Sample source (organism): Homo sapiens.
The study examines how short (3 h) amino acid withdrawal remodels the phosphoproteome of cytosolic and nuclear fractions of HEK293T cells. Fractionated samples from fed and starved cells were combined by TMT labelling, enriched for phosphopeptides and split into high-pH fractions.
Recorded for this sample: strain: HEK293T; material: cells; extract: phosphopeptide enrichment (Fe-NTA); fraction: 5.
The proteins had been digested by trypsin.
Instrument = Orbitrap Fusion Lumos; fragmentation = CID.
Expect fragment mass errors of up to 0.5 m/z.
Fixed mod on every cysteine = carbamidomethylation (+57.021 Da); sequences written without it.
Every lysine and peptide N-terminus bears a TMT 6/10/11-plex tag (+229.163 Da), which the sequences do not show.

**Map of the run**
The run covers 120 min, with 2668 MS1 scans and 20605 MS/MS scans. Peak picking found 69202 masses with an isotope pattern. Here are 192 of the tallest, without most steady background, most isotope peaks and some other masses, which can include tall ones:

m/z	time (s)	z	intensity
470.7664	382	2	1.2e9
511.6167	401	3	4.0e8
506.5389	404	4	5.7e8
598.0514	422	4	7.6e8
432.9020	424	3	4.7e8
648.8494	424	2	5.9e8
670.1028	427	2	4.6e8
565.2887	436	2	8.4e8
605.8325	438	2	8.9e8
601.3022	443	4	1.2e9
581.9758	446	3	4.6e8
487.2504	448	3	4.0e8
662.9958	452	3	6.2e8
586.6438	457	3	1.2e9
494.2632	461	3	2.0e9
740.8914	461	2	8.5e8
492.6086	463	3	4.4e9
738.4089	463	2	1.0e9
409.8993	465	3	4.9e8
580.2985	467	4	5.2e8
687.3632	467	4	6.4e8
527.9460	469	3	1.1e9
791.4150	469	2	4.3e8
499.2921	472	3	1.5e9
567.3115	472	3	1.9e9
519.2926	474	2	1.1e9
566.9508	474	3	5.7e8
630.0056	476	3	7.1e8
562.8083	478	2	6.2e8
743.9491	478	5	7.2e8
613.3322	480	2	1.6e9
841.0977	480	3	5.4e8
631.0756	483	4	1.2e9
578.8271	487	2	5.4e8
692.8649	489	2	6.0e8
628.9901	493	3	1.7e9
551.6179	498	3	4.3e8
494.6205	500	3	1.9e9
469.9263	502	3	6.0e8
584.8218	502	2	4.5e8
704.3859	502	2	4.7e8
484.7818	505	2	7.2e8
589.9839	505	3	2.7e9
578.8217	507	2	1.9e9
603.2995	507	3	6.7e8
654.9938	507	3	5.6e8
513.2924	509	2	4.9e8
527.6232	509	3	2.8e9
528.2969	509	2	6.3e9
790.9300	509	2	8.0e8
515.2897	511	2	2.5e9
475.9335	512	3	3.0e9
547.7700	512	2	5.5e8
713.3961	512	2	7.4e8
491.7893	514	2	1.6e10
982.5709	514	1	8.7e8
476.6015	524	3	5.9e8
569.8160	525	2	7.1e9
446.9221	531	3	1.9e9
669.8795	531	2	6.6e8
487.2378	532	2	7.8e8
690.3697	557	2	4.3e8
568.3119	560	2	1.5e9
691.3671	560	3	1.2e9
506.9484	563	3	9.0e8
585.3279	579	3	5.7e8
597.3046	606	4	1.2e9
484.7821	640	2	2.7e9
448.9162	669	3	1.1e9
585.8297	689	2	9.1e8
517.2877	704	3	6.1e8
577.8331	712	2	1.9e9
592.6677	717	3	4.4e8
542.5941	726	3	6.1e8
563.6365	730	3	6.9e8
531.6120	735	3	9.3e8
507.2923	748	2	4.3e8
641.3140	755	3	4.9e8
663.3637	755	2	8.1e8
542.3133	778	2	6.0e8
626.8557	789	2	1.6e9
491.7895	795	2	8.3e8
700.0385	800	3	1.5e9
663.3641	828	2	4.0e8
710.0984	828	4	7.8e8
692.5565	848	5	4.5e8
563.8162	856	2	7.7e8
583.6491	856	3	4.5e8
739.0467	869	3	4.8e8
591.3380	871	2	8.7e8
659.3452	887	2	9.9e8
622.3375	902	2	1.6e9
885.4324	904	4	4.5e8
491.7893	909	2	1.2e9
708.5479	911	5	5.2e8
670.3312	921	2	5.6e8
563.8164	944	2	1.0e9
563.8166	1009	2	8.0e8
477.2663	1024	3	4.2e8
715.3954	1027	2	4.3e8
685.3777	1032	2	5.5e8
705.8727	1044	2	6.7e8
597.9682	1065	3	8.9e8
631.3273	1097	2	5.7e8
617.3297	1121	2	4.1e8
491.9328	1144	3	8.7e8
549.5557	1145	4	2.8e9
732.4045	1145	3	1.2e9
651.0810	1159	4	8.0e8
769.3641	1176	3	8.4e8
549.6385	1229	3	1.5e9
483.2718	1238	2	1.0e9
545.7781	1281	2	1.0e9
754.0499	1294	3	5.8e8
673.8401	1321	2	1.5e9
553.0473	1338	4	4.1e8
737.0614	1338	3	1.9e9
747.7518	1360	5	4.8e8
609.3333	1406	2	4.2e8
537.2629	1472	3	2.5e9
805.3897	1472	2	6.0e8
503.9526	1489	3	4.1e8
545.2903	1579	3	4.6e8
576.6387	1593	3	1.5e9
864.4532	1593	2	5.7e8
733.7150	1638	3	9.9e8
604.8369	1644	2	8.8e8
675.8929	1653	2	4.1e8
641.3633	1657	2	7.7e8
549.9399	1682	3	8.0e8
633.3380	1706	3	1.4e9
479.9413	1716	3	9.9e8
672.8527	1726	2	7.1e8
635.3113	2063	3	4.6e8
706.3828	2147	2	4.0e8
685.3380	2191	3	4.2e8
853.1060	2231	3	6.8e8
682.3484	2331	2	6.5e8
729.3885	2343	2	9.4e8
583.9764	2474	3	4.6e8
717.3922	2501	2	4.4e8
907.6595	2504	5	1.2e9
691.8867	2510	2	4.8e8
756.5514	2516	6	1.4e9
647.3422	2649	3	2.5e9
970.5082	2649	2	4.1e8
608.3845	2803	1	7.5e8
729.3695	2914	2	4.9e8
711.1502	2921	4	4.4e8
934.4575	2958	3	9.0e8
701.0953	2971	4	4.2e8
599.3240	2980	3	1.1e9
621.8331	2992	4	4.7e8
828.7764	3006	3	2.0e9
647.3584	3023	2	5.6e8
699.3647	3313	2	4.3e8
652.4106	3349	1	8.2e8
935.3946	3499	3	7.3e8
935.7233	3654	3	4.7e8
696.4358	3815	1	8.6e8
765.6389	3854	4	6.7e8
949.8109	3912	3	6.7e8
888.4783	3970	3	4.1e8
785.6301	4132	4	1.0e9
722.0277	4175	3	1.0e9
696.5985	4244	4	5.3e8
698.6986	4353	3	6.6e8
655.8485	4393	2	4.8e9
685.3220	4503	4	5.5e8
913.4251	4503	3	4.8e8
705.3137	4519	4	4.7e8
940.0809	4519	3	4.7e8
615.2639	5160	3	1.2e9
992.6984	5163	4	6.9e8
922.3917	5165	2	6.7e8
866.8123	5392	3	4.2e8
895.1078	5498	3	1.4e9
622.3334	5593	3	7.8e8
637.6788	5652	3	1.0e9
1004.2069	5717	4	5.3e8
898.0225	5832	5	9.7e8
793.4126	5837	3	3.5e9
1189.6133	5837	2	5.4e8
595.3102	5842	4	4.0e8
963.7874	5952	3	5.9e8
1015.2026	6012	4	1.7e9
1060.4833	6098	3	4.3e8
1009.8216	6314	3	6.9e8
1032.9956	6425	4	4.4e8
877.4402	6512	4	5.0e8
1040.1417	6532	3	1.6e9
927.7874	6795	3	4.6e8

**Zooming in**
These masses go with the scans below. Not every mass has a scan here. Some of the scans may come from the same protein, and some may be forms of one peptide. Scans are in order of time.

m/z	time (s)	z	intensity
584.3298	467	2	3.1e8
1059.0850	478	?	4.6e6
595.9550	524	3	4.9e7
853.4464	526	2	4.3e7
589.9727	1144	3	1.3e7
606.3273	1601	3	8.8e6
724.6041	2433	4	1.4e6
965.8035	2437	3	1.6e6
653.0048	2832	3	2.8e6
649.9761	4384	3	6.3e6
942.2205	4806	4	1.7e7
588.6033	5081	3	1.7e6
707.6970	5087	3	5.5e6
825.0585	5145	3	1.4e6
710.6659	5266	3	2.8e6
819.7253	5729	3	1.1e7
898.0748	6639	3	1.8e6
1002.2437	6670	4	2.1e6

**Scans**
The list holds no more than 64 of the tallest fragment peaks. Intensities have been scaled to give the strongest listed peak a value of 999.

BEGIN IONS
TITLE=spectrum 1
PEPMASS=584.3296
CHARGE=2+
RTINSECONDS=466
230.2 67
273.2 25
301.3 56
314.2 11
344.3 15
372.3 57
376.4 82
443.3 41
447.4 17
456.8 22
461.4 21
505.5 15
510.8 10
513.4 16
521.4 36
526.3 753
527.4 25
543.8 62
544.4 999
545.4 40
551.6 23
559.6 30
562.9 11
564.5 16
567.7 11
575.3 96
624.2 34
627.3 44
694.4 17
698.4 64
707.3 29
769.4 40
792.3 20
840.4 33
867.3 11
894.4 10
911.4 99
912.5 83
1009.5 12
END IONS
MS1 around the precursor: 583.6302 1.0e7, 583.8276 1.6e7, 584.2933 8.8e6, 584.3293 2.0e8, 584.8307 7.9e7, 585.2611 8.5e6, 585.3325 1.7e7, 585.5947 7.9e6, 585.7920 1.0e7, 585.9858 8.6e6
Sequences that fit:
* AAAT(+79.97)PAK (99%)
From: Nucleolin (NCL, P19338)
Fragment matches: y1 (376.4), y2 (447.4), y3 (544.4), b1 (301.3), b2 (372.3), b3 (443.3), b4 (624.2), b6 (792.3), y4-H2O (707.3), y5-H3PO4 (698.4), y6-H3PO4 (769.4), b6-H3PO4 (694.4), a1 (273.2), a2 (344.3), b4-H3PO4 or y3-H2O (526.3), p-H2O²⁺ (575.3), y3 M+1 (545.4)

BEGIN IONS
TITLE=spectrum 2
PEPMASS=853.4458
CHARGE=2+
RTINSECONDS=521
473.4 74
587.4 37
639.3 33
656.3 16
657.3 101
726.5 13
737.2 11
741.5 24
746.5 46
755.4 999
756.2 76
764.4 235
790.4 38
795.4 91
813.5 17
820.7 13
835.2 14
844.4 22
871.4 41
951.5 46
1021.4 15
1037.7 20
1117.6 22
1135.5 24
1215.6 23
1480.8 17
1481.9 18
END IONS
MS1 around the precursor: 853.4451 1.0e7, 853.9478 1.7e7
Sequences that fit:
* KS(+79.97)QSPS(+79.97)PK (55%)
* KS(+79.97)QS(+79.97)PSPK (35%)
* KSQS(+79.97)PS(+79.97)PK (5%)
The doubt is over which residue is modified.
From: Protein SCAF11 (SCAF11, Q99590)
Fragment matches under the best match: y2 (473.4), b1 (587.4), y4-H3PO4 (639.3), y7-H3PO4 (1021.4), b2-H3PO4 (656.3), b4-H3PO4 (871.4), b4-H2O (951.5), b6-H3PO4 (1135.5), b6-H2O (1215.6), p-H2O²⁺ (844.4)

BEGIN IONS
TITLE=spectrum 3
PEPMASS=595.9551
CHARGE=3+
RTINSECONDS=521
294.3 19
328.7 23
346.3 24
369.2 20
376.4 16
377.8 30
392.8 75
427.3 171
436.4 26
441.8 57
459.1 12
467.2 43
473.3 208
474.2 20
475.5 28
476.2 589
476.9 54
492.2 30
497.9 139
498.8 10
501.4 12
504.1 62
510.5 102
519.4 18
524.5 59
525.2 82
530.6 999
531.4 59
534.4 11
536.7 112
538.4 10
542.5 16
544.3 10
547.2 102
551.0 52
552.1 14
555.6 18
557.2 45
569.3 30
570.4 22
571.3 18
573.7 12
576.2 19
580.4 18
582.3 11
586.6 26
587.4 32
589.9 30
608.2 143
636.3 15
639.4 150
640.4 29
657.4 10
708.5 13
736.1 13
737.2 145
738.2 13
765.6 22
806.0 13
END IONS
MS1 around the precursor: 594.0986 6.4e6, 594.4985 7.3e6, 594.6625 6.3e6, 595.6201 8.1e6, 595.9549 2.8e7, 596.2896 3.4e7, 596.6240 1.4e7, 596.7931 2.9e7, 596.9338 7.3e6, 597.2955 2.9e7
Sequences that fit:
* KS(+79.97)QS(+79.97)PS(+79.97)PK (99%)
From: Protein SCAF11 (SCAF11, Q99590)
Fragment matches: y2 (473.3), y4 (737.2), b1 (587.4), b2²⁺ (377.8), b3²⁺ (441.8), y4-H3PO4 (639.4), b2-H3PO4²⁺ (328.7), b3-H3PO4²⁺ (392.8), b4-H3PO4²⁺ (476.2), b6-H3PO4²⁺ (608.2), b4²⁺ or b5-H3PO4²⁺ (525.2), y2 M+1 (474.2), y4 M+1 (738.2)

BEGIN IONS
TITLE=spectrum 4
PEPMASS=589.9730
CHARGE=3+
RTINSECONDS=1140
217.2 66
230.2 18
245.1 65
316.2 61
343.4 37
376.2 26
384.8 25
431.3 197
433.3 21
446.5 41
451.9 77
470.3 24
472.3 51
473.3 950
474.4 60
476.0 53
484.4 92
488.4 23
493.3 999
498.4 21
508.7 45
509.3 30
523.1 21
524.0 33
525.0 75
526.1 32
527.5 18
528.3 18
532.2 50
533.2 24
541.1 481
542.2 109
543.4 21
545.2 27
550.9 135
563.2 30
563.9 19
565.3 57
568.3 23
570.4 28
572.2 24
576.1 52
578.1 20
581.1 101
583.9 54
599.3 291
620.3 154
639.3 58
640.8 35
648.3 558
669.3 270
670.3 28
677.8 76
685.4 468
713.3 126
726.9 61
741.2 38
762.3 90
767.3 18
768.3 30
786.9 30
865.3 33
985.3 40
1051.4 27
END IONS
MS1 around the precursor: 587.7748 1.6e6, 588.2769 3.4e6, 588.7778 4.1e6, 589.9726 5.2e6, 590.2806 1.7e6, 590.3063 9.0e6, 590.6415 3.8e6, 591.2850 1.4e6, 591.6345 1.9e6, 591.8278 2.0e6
Sequences that fit:
* IS(+79.97)PLS(+79.97)VPPDPK (50%)
From: Isoform 2 of Cytochrome b-c1 complex subunit 7 (UQCRB, P14927-2), if the peptide is right
Fragment matches: y1 (376.2), y2 (473.3), y4 (685.4), y7²⁺ (525.0), y10²⁺ (713.3), b9²⁺ (648.3), y3-H2O (570.4), y7-H3PO4²⁺ (476.0), b3-H3PO4 (509.3), b7-H3PO4²⁺ (493.3), b9-H3PO4²⁺ (599.3), y9-H3PO4²⁺ or y8²⁺ (581.1), y2 M+1 (474.4)

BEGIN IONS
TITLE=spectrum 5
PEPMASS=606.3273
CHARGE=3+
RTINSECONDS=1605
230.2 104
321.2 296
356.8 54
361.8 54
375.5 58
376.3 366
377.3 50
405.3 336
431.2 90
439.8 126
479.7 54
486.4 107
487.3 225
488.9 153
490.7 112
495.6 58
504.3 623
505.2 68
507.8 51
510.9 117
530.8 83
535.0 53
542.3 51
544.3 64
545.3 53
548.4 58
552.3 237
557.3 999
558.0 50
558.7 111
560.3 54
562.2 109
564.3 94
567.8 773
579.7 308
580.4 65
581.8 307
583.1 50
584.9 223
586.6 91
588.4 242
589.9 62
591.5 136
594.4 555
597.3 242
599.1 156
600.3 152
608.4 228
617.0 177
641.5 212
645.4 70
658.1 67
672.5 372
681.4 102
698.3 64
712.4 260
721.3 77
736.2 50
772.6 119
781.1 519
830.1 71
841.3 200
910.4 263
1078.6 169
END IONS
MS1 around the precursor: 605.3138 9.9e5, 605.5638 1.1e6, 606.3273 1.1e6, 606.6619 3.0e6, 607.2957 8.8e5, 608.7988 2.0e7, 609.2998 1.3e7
Sequences that fit:
* QQLLES(+79.97)PAHQK (99%)
From: Calmodulin-regulated spectrin-associated protein 1 (CAMSAP1, Q5T5Y3)
Fragment matches: y1 (376.3), y2 (504.3), y3 (641.5), y3²⁺ (321.2), y5²⁺ (405.3), y6²⁺ (488.9), b5 (841.3), y6-H3PO4²⁺ (439.8), y6-H2O²⁺ (479.7), y10-H3PO4²⁺ (681.4), b6-H3PO4 (910.4), b8-H3PO4 (1078.6), b8-H2O²⁺ (579.7), b9-H3PO4²⁺ (608.4), b10-H3PO4²⁺ (672.5), b2 or y2-H2O (486.4), y2-NH3 or y10³⁺ (487.3), y4 or b4 (712.4), y1 M+1 (377.3), y2 M+1 (505.2)

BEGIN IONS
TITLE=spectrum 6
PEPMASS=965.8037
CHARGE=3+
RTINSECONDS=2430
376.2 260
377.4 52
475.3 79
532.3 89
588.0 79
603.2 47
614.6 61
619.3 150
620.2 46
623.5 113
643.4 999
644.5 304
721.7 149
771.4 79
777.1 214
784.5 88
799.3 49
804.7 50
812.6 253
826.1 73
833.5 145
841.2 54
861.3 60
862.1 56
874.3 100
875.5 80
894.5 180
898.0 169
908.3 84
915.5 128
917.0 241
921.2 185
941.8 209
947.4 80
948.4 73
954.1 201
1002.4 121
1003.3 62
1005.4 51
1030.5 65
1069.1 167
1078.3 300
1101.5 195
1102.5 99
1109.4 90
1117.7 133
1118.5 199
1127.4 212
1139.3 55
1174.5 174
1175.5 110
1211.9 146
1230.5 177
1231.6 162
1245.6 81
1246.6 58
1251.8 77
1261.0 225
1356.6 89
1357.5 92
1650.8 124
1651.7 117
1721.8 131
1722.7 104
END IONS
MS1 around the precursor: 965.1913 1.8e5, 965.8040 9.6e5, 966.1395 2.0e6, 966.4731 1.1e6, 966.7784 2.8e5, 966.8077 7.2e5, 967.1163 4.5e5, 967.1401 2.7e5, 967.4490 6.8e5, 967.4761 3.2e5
Sequences that fit:
* ACASPSAQVEGS(+79.97)PVAGSDGSQPAVK (99%)
From: Leucine-rich repeat and WD repeat-containing protein 1 (LRWD1, Q9UFC0)
Fragment matches: y1 (376.2), y2 (475.3), y4 (643.4), y5 (771.4), y7 (915.5), y8 (1030.5), y9 (1117.7), y10 (1174.5), y10²⁺ (588.0), y11 (1245.6), y11²⁺ (623.5), y13²⁺ (721.7), y14²⁺ (804.7), y15²⁺ (833.5), y16²⁺ (898.0), y17²⁺ (947.4), y21²⁺ (1139.3), b3 (532.3), b4 (619.3), b7 (874.3), b8 (1002.4), b9 (1101.5), b10 (1230.5), b14 (1650.8), b14²⁺ (826.1), b15 (1721.8), b15²⁺ (861.3), b21²⁺ (1127.4), b24²⁺ (1261.0), y15-H3PO4²⁺ (784.5), b12-H3PO4 (1356.6), b14-H3PO4²⁺ (777.1), b15-H3PO4²⁺ (812.6), b16-H3PO4²⁺ (841.2), b18-H3PO4²⁺ (941.8), b21-H3PO4²⁺ (1078.3), y1 M+1 (377.4), b4 M+1 (620.2), y4 M+1 (644.5), b8 M+1 (1003.3), b9 M+1 (1102.5), b10 M+1 (1231.6), y11 M+1 (1246.6), b12-H3PO4 M+1 (1357.5), b14 M+1 (1651.7), b15 M+1 (1722.7)

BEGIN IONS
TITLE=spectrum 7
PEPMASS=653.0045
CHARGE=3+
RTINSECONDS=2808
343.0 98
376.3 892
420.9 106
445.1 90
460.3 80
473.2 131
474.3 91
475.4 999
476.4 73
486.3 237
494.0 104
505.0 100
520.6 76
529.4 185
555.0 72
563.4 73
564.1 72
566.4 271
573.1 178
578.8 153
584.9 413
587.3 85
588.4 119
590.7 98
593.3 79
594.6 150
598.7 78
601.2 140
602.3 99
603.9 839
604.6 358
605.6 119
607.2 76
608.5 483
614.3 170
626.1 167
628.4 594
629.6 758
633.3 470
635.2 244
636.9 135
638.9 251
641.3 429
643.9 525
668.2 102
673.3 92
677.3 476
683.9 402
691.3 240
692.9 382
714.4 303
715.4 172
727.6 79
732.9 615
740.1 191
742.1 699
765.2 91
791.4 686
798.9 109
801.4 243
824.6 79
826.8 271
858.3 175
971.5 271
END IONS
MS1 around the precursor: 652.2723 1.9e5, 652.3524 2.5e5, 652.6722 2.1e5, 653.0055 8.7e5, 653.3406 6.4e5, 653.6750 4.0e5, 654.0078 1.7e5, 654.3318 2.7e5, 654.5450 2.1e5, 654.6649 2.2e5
Sequences that fit:
* QDQISGLS(+79.97)QSEVK (95%)
From: Protein SCAF11 (SCAF11, Q99590)
Fragment matches: y1 (376.3), y2 (475.4), y4 (691.3), y6²⁺ (494.0), y8²⁺ (578.8), b2 (473.2), b3 (601.2), b4 (714.4), b5 (801.4), b7 (971.5), b7²⁺ (486.3), b10²⁺ (677.3), b11²⁺ (742.1), b12²⁺ (791.4), y3-NH3 (587.3), b6-H2O²⁺ (420.9), b9-H3PO4²⁺ (584.9), b10-H3PO4²⁺ (628.4), b11-H3PO4²⁺ (692.9), b11-H2O²⁺ (732.9), y2 M+1 (476.4), b4 M+1 (715.4)

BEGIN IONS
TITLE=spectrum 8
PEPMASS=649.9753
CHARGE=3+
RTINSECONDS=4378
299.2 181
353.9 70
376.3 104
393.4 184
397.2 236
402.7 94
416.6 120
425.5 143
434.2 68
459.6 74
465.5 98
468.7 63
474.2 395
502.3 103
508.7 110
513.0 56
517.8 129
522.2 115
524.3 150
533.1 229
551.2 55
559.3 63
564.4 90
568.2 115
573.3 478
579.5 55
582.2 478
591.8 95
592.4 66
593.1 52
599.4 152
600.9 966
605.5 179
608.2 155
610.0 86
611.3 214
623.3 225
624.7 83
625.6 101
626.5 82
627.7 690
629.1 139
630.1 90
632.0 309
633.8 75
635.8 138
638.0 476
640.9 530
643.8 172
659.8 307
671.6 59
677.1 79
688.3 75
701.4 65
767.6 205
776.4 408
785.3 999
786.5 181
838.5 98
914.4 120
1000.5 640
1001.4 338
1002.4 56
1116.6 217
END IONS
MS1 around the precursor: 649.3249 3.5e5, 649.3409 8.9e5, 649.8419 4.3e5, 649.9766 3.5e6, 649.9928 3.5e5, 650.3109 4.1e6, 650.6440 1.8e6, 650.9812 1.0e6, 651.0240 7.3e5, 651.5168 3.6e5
Sequences that fit:
* S(+79.97)PNSHDSEPWTLLR (99%)
From: Calmodulin-regulated spectrin-associated protein 1 (CAMSAP1, Q5T5Y3)
Fragment matches: y4 (502.3), y5 (688.3), y6 (785.3), y6²⁺ (393.4), y7 (914.4), y9 (1116.6), y10²⁺ (627.7), y13²⁺ (776.4), b1 (397.2), b3 (608.2), b5²⁺ (416.6), b6²⁺ (474.2), b7²⁺ (517.8), b8²⁺ (582.2), b4-H2O (677.1), b7-H3PO4²⁺ (468.7), b7-H2O²⁺ (508.7), b8-H3PO4²⁺ (533.1), b8-H2O²⁺ (573.3), b13-H3PO4²⁺ (838.5), y6 M+1 (786.5)

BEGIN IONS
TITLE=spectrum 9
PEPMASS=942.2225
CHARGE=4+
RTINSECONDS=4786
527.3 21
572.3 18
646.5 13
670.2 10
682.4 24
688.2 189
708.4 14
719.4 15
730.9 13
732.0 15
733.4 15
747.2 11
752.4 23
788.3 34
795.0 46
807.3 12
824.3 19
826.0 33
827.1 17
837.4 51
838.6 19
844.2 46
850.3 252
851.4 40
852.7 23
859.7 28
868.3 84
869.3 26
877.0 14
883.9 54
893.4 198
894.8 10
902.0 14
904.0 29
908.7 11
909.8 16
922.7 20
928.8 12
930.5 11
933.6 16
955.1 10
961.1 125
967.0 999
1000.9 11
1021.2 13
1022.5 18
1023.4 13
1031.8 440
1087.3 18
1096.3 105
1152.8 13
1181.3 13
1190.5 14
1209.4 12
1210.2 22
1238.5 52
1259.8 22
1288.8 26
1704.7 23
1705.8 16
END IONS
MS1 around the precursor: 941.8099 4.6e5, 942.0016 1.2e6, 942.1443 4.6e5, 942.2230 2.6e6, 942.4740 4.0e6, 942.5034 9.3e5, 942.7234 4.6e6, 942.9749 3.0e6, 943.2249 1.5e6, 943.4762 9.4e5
Sequences that fit:
* TAST(+79.97)PTPPQTGGGLEPQANGETPQVAVIVRPDDR (50%)
* TAS(+79.97)TPTPPQTGGGLEPQANGETPQVAVIVRPDDR (30%)
* T(+79.97)ASTPTPPQTGGGLEPQANGETPQVAVIVRPDDR (10%)
The doubt is over which residue is modified.
From: Eukaryotic translation initiation factor 4 gamma 1 (EIF4G1, Q04637)
Fragment matches under the best match: y19²⁺ (1031.8), y19³⁺ (688.2), y20²⁺ (1096.3), y24²⁺ (1238.5), y24³⁺ (826.0), y25²⁺ (1288.8), y25³⁺ (859.7), y28³⁺ (967.0), b6 (868.3), b15 (1704.7), y28-H2O³⁺ (961.1), b6-H2O (850.3), b6-H2O M+1 (851.4), b6 M+1 (869.3), b15 M+1 (1705.8)

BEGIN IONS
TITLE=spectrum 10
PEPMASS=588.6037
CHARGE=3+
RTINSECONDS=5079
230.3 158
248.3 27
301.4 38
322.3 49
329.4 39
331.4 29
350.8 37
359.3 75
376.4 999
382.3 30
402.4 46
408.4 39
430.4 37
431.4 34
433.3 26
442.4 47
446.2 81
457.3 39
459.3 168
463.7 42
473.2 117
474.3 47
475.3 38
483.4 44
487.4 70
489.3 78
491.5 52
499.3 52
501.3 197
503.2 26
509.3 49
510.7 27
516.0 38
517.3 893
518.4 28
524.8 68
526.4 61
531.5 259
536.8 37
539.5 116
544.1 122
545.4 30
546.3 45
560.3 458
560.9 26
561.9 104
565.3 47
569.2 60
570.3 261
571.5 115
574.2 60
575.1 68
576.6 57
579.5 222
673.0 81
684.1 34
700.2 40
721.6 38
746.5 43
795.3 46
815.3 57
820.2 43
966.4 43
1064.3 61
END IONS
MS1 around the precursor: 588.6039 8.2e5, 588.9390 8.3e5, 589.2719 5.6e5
Sequences that fit:
* S(+79.97)FEFEDIQHFR (99%)
From: DENN domain-containing protein 2C (DENND2C, Q68D51)
Fragment matches: y3 (459.3), y3²⁺ (230.3), y5 (700.2), y5²⁺ (350.8), y6 (815.3), y6²⁺ (408.4), y7²⁺ (473.2), y8²⁺ (546.3), b2 (544.1), b4 (820.2), b6 (1064.3), b10²⁺ (795.3), y4-NH3 (570.3), b2-H3PO4 (446.2), b3-H3PO4 (575.1), b6-H3PO4 (966.4), b10-H3PO4²⁺ (746.5), b3 or b9-H3PO4²⁺ (673.0), y4-NH3 M+1 (571.5)

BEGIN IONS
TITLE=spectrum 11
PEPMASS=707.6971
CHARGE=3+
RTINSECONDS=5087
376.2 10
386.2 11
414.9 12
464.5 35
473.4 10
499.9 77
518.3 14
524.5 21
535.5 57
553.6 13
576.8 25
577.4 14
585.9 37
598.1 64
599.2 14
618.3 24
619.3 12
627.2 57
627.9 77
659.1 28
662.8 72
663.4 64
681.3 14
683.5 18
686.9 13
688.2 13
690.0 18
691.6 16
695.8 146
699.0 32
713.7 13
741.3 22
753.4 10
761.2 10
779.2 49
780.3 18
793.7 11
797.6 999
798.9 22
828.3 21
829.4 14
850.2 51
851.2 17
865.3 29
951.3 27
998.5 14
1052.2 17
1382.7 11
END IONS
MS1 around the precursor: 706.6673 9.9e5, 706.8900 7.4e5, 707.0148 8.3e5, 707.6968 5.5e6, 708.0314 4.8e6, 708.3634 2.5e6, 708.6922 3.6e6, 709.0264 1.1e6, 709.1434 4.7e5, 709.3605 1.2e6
Sequences that fit:
* VLSVAEVAATTAT(+79.97)PDGGPR (85%)
From: N-alpha-acetyltransferase 30 (NAA30, Q147X3)
Fragment matches: y7 (779.2), y8 (850.2), y9 (951.3), b6 (828.3), b9²⁺ (535.5), b10²⁺ (585.9), b10-H2O²⁺ (576.8), b11-H2O²⁺ (627.2), y7 M+1 (780.3), b6 M+1 (829.4), y8 M+1 (851.2)

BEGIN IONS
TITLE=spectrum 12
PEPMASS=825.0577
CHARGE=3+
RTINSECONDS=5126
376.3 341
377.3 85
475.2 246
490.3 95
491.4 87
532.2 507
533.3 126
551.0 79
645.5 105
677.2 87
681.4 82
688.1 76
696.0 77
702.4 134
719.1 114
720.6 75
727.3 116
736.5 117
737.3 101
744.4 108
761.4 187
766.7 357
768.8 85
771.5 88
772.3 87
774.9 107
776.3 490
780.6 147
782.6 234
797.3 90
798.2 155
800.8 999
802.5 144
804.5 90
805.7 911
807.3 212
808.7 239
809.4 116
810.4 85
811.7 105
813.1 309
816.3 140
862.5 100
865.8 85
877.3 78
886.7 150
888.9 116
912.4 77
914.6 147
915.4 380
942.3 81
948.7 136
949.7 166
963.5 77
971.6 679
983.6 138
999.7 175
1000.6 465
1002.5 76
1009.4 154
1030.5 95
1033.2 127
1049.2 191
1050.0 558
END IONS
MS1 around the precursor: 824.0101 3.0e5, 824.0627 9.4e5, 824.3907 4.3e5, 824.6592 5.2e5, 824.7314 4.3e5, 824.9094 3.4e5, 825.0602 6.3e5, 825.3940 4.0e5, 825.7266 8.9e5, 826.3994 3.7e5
Sequences that fit:
* TGYES(+79.97)GEYEM(+15.99)LGEGLGVK (55%)
* T(+79.97)GYESGEYEM(+15.99)LGEGLGVK (30%)
The doubt is over which residue is modified.
From: Dynactin subunit 2 (DCTN2, Q13561)
Fragment matches under the best match: y1 (376.3), y2 (475.2), y3 (532.2), y4 (645.5), y5 (702.4), b3 (551.0), b7 (1033.2), b15²⁺ (971.6), b10-H3PO4²⁺ (688.1), b11-H3PO4²⁺ (744.4), b13-H2O²⁺ (877.3), b14-H3PO4²⁺ (865.8), y1 M+1 (377.3)

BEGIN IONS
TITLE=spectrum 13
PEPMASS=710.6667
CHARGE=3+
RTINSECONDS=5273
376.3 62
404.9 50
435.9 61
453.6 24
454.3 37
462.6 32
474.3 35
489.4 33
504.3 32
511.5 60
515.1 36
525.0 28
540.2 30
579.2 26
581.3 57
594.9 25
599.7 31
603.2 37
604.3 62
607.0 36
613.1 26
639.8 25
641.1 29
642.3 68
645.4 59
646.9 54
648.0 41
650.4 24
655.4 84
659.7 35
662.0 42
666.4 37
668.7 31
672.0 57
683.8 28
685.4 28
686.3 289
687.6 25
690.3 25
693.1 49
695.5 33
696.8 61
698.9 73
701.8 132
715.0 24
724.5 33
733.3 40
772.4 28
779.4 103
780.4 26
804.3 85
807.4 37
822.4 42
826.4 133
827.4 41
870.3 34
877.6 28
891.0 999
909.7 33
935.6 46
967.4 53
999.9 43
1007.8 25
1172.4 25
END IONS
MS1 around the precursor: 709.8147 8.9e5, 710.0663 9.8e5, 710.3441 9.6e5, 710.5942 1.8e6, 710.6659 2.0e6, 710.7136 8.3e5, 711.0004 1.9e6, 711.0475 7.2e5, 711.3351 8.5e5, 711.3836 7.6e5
Sequences that fit:
* SPTPTLPLSTSS(+79.97)FDEQN (25%)
* SPTPTLPLSTS(+79.97)SFDEQN (25%)
The doubt is over which residue is modified.
From: Proline-rich protein 11 (PRR11, Q96HE9), if the peptide is right
Fragment matches under the best match: b6 (826.4), b13-H2O²⁺ (804.3), b6 M+1 (827.4)

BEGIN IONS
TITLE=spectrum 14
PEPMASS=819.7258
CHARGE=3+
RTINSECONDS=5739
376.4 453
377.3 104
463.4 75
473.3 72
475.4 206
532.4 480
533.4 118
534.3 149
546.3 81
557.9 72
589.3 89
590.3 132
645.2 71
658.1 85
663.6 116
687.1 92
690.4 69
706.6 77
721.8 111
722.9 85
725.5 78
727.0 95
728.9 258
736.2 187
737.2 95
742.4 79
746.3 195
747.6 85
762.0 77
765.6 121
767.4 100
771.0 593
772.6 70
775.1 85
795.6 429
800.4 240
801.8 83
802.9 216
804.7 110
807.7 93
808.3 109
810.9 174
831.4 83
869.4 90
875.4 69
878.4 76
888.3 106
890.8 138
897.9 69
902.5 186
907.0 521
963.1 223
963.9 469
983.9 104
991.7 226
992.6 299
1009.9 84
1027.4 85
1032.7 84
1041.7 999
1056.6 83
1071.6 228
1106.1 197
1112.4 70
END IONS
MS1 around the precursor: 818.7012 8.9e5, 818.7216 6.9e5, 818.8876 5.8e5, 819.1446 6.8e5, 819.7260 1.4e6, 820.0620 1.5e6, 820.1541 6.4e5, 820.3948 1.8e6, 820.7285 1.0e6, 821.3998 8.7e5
Sequences that fit:
* TGYES(+79.97)GEYEMLGEGLGVK (30%)
* T(+79.97)GYESGEYEMLGEGLGVK (30%)
* TGYESGEY(+79.97)EMLGEGLGVK (25%)
The doubt is over which residue is modified.
From: Dynactin subunit 2 (DCTN2, Q13561)
Fragment matches under the best match: y1 (376.4), y2 (475.4), y3 (532.4), y6 (831.4), b9²⁺ (663.6), b10²⁺ (728.9), b13²⁺ (878.4), b14²⁺ (907.0), b17²⁺ (1041.7), y9-H2O²⁺ (557.9), b14-H2O²⁺ (897.9), b17-H2O²⁺ (1032.7), y1 M+1 (377.3)

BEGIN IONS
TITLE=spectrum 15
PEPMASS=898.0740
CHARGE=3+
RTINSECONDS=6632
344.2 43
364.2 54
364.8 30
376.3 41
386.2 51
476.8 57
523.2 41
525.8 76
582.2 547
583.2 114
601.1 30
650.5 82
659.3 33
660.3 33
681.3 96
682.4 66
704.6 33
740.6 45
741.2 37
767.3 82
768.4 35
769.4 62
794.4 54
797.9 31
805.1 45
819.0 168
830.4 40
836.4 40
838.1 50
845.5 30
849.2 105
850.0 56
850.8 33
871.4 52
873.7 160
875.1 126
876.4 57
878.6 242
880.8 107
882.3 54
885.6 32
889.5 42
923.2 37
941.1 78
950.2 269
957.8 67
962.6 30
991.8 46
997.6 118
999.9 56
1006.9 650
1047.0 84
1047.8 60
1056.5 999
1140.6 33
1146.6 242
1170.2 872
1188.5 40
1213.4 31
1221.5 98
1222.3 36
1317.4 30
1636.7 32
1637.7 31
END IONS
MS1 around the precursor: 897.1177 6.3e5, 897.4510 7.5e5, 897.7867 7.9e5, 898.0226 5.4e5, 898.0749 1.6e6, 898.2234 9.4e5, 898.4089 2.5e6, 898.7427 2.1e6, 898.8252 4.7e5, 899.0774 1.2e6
Sequences that fit:
* GSETYS(+79.97)PNTAYGVDFLVPVM(+15.99)GY (75%)
* GSETYSPNT(+79.97)AYGVDFLVPVM(+15.99)GY (5%)
The doubt is over which residue is modified.
From: Cip1-interacting zinc finger protein (CIZ1, Q9ULV3), if the peptide is right
Fragment matches under the best match: y3 (386.2), y5 (582.2), y6 (681.3), y7 (794.4), y9 (1056.5), b5 (767.3), b10 (1317.4), b12²⁺ (769.4), b13 (1636.7), b13²⁺ (819.0), b14²⁺ (876.4), b15²⁺ (950.2), b6-H3PO4 (836.4), b16-H2O²⁺ (997.6), b17-H2O²⁺ (1047.0), b16²⁺ or b17-H3PO4²⁺ (1006.9), y5 M+1 (583.2), b5 M+1 (768.4), b13 M+1 (1637.7)

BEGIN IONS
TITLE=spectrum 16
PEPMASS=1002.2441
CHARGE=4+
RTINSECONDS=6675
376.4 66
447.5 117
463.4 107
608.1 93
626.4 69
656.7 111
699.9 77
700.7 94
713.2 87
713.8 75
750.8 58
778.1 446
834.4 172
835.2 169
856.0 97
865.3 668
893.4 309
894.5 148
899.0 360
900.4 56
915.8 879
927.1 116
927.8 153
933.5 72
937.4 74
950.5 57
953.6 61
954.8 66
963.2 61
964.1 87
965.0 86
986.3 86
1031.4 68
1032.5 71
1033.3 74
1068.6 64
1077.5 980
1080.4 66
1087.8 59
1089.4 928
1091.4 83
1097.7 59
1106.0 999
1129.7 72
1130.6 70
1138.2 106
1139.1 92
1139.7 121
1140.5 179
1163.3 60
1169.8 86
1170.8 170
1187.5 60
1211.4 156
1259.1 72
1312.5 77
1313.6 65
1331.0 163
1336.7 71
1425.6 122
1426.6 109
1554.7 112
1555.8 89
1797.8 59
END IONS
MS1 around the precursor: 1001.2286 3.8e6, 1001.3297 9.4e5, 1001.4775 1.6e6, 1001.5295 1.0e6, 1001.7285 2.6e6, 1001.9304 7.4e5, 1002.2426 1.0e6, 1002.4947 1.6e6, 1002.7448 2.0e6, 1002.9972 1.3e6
Sequences that fit:
* LDDQS(+79.97)EDEALELEGPLITPGSGSIYSSPGLYSK (90%)
From: Fermitin family homolog 2 (FERMT2, Q96AC1)
Fragment matches: y1 (376.4), y2 (463.4), y3 (626.4), y6 (893.4), y6²⁺ (447.5), y15²⁺ (865.3), y16²⁺ (915.8), y19²⁺ (1077.5), y20²⁺ (1106.0), b9 (1312.5), b10 (1425.6), b11 (1554.7), b11²⁺ (778.1), b12²⁺ (834.4), b13²⁺ (899.0), b16²⁺ (1032.5), b17²⁺ (1089.4), b18²⁺ (1139.7), y17-H2O²⁺ (963.2), b21-H3PO4²⁺ (1211.4), y6 M+1 (894.5), b9 M+1 (1313.6), b10 M+1 (1426.6), b11 M+1 (1555.8)

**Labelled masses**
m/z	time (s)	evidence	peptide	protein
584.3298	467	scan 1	AAAT(+79.97)PAK	NCL
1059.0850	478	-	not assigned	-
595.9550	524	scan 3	KS(+79.97)QS(+79.97)PS(+79.97)PK	SCAF11
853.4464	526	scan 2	KS(+79.97)QSPS(+79.97)PK (site uncertain)	SCAF11
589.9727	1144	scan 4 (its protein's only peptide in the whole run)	IS(+79.97)PLS(+79.97)VPPDPK (uncertain)	UQCRB, if the peptide is right (rests on one peptide)
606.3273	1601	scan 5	QQLLES(+79.97)PAHQK	CAMSAP1
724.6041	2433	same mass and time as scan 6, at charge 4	ACASPSAQVEGS(+79.97)PVAGSDGSQPAVK	LRWD1
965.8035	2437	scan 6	ACASPSAQVEGS(+79.97)PVAGSDGSQPAVK	LRWD1
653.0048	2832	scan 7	QDQISGLS(+79.97)QSEVK	SCAF11
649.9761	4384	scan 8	S(+79.97)PNSHDSEPWTLLR	CAMSAP1
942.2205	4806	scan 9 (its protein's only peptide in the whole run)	TAST(+79.97)PTPPQTGGGLEPQANGETPQVAVIVRPDDR (site uncertain)	EIF4G1 (rests on one peptide)
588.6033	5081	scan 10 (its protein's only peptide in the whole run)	S(+79.97)FEFEDIQHFR	DENND2C (rests on one peptide)
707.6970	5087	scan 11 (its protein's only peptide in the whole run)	VLSVAEVAATTAT(+79.97)PDGGPR	NAA30 (rests on one peptide)
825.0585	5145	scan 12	TGYES(+79.97)GEYEM(+15.99)LGEGLGVK (site uncertain)	DCTN2
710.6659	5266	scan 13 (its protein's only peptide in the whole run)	SPTPTLPLSTSS(+79.97)FDEQN (only a guess)	PRR11, if the peptide is right (rests on one peptide)
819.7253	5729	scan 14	TGYES(+79.97)GEYEMLGEGLGVK (site uncertain)	DCTN2
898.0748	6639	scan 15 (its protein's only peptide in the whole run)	GSETYS(+79.97)PNTAYGVDFLVPVM(+15.99)GY (uncertain)	CIZ1, if the peptide is right (rests on one peptide)
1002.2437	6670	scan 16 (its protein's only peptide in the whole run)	LDDQS(+79.97)EDEALELEGPLITPGSGSIYSSPGLYSK	FERMT2 (rests on one peptide)

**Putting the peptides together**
- Scans 2, 3 and 7: 2 peptides of Protein SCAF11 (SCAF11, Q99590). These scans cover residues 526-538 and 829-836 of its 1463 residues.
- Scans 5 and 8: 2 peptides of Calmodulin-regulated spectrin-associated protein 1 (CAMSAP1, Q5T5Y3). These scans cover residues 212-222 and 722-735 of its 1602 residues.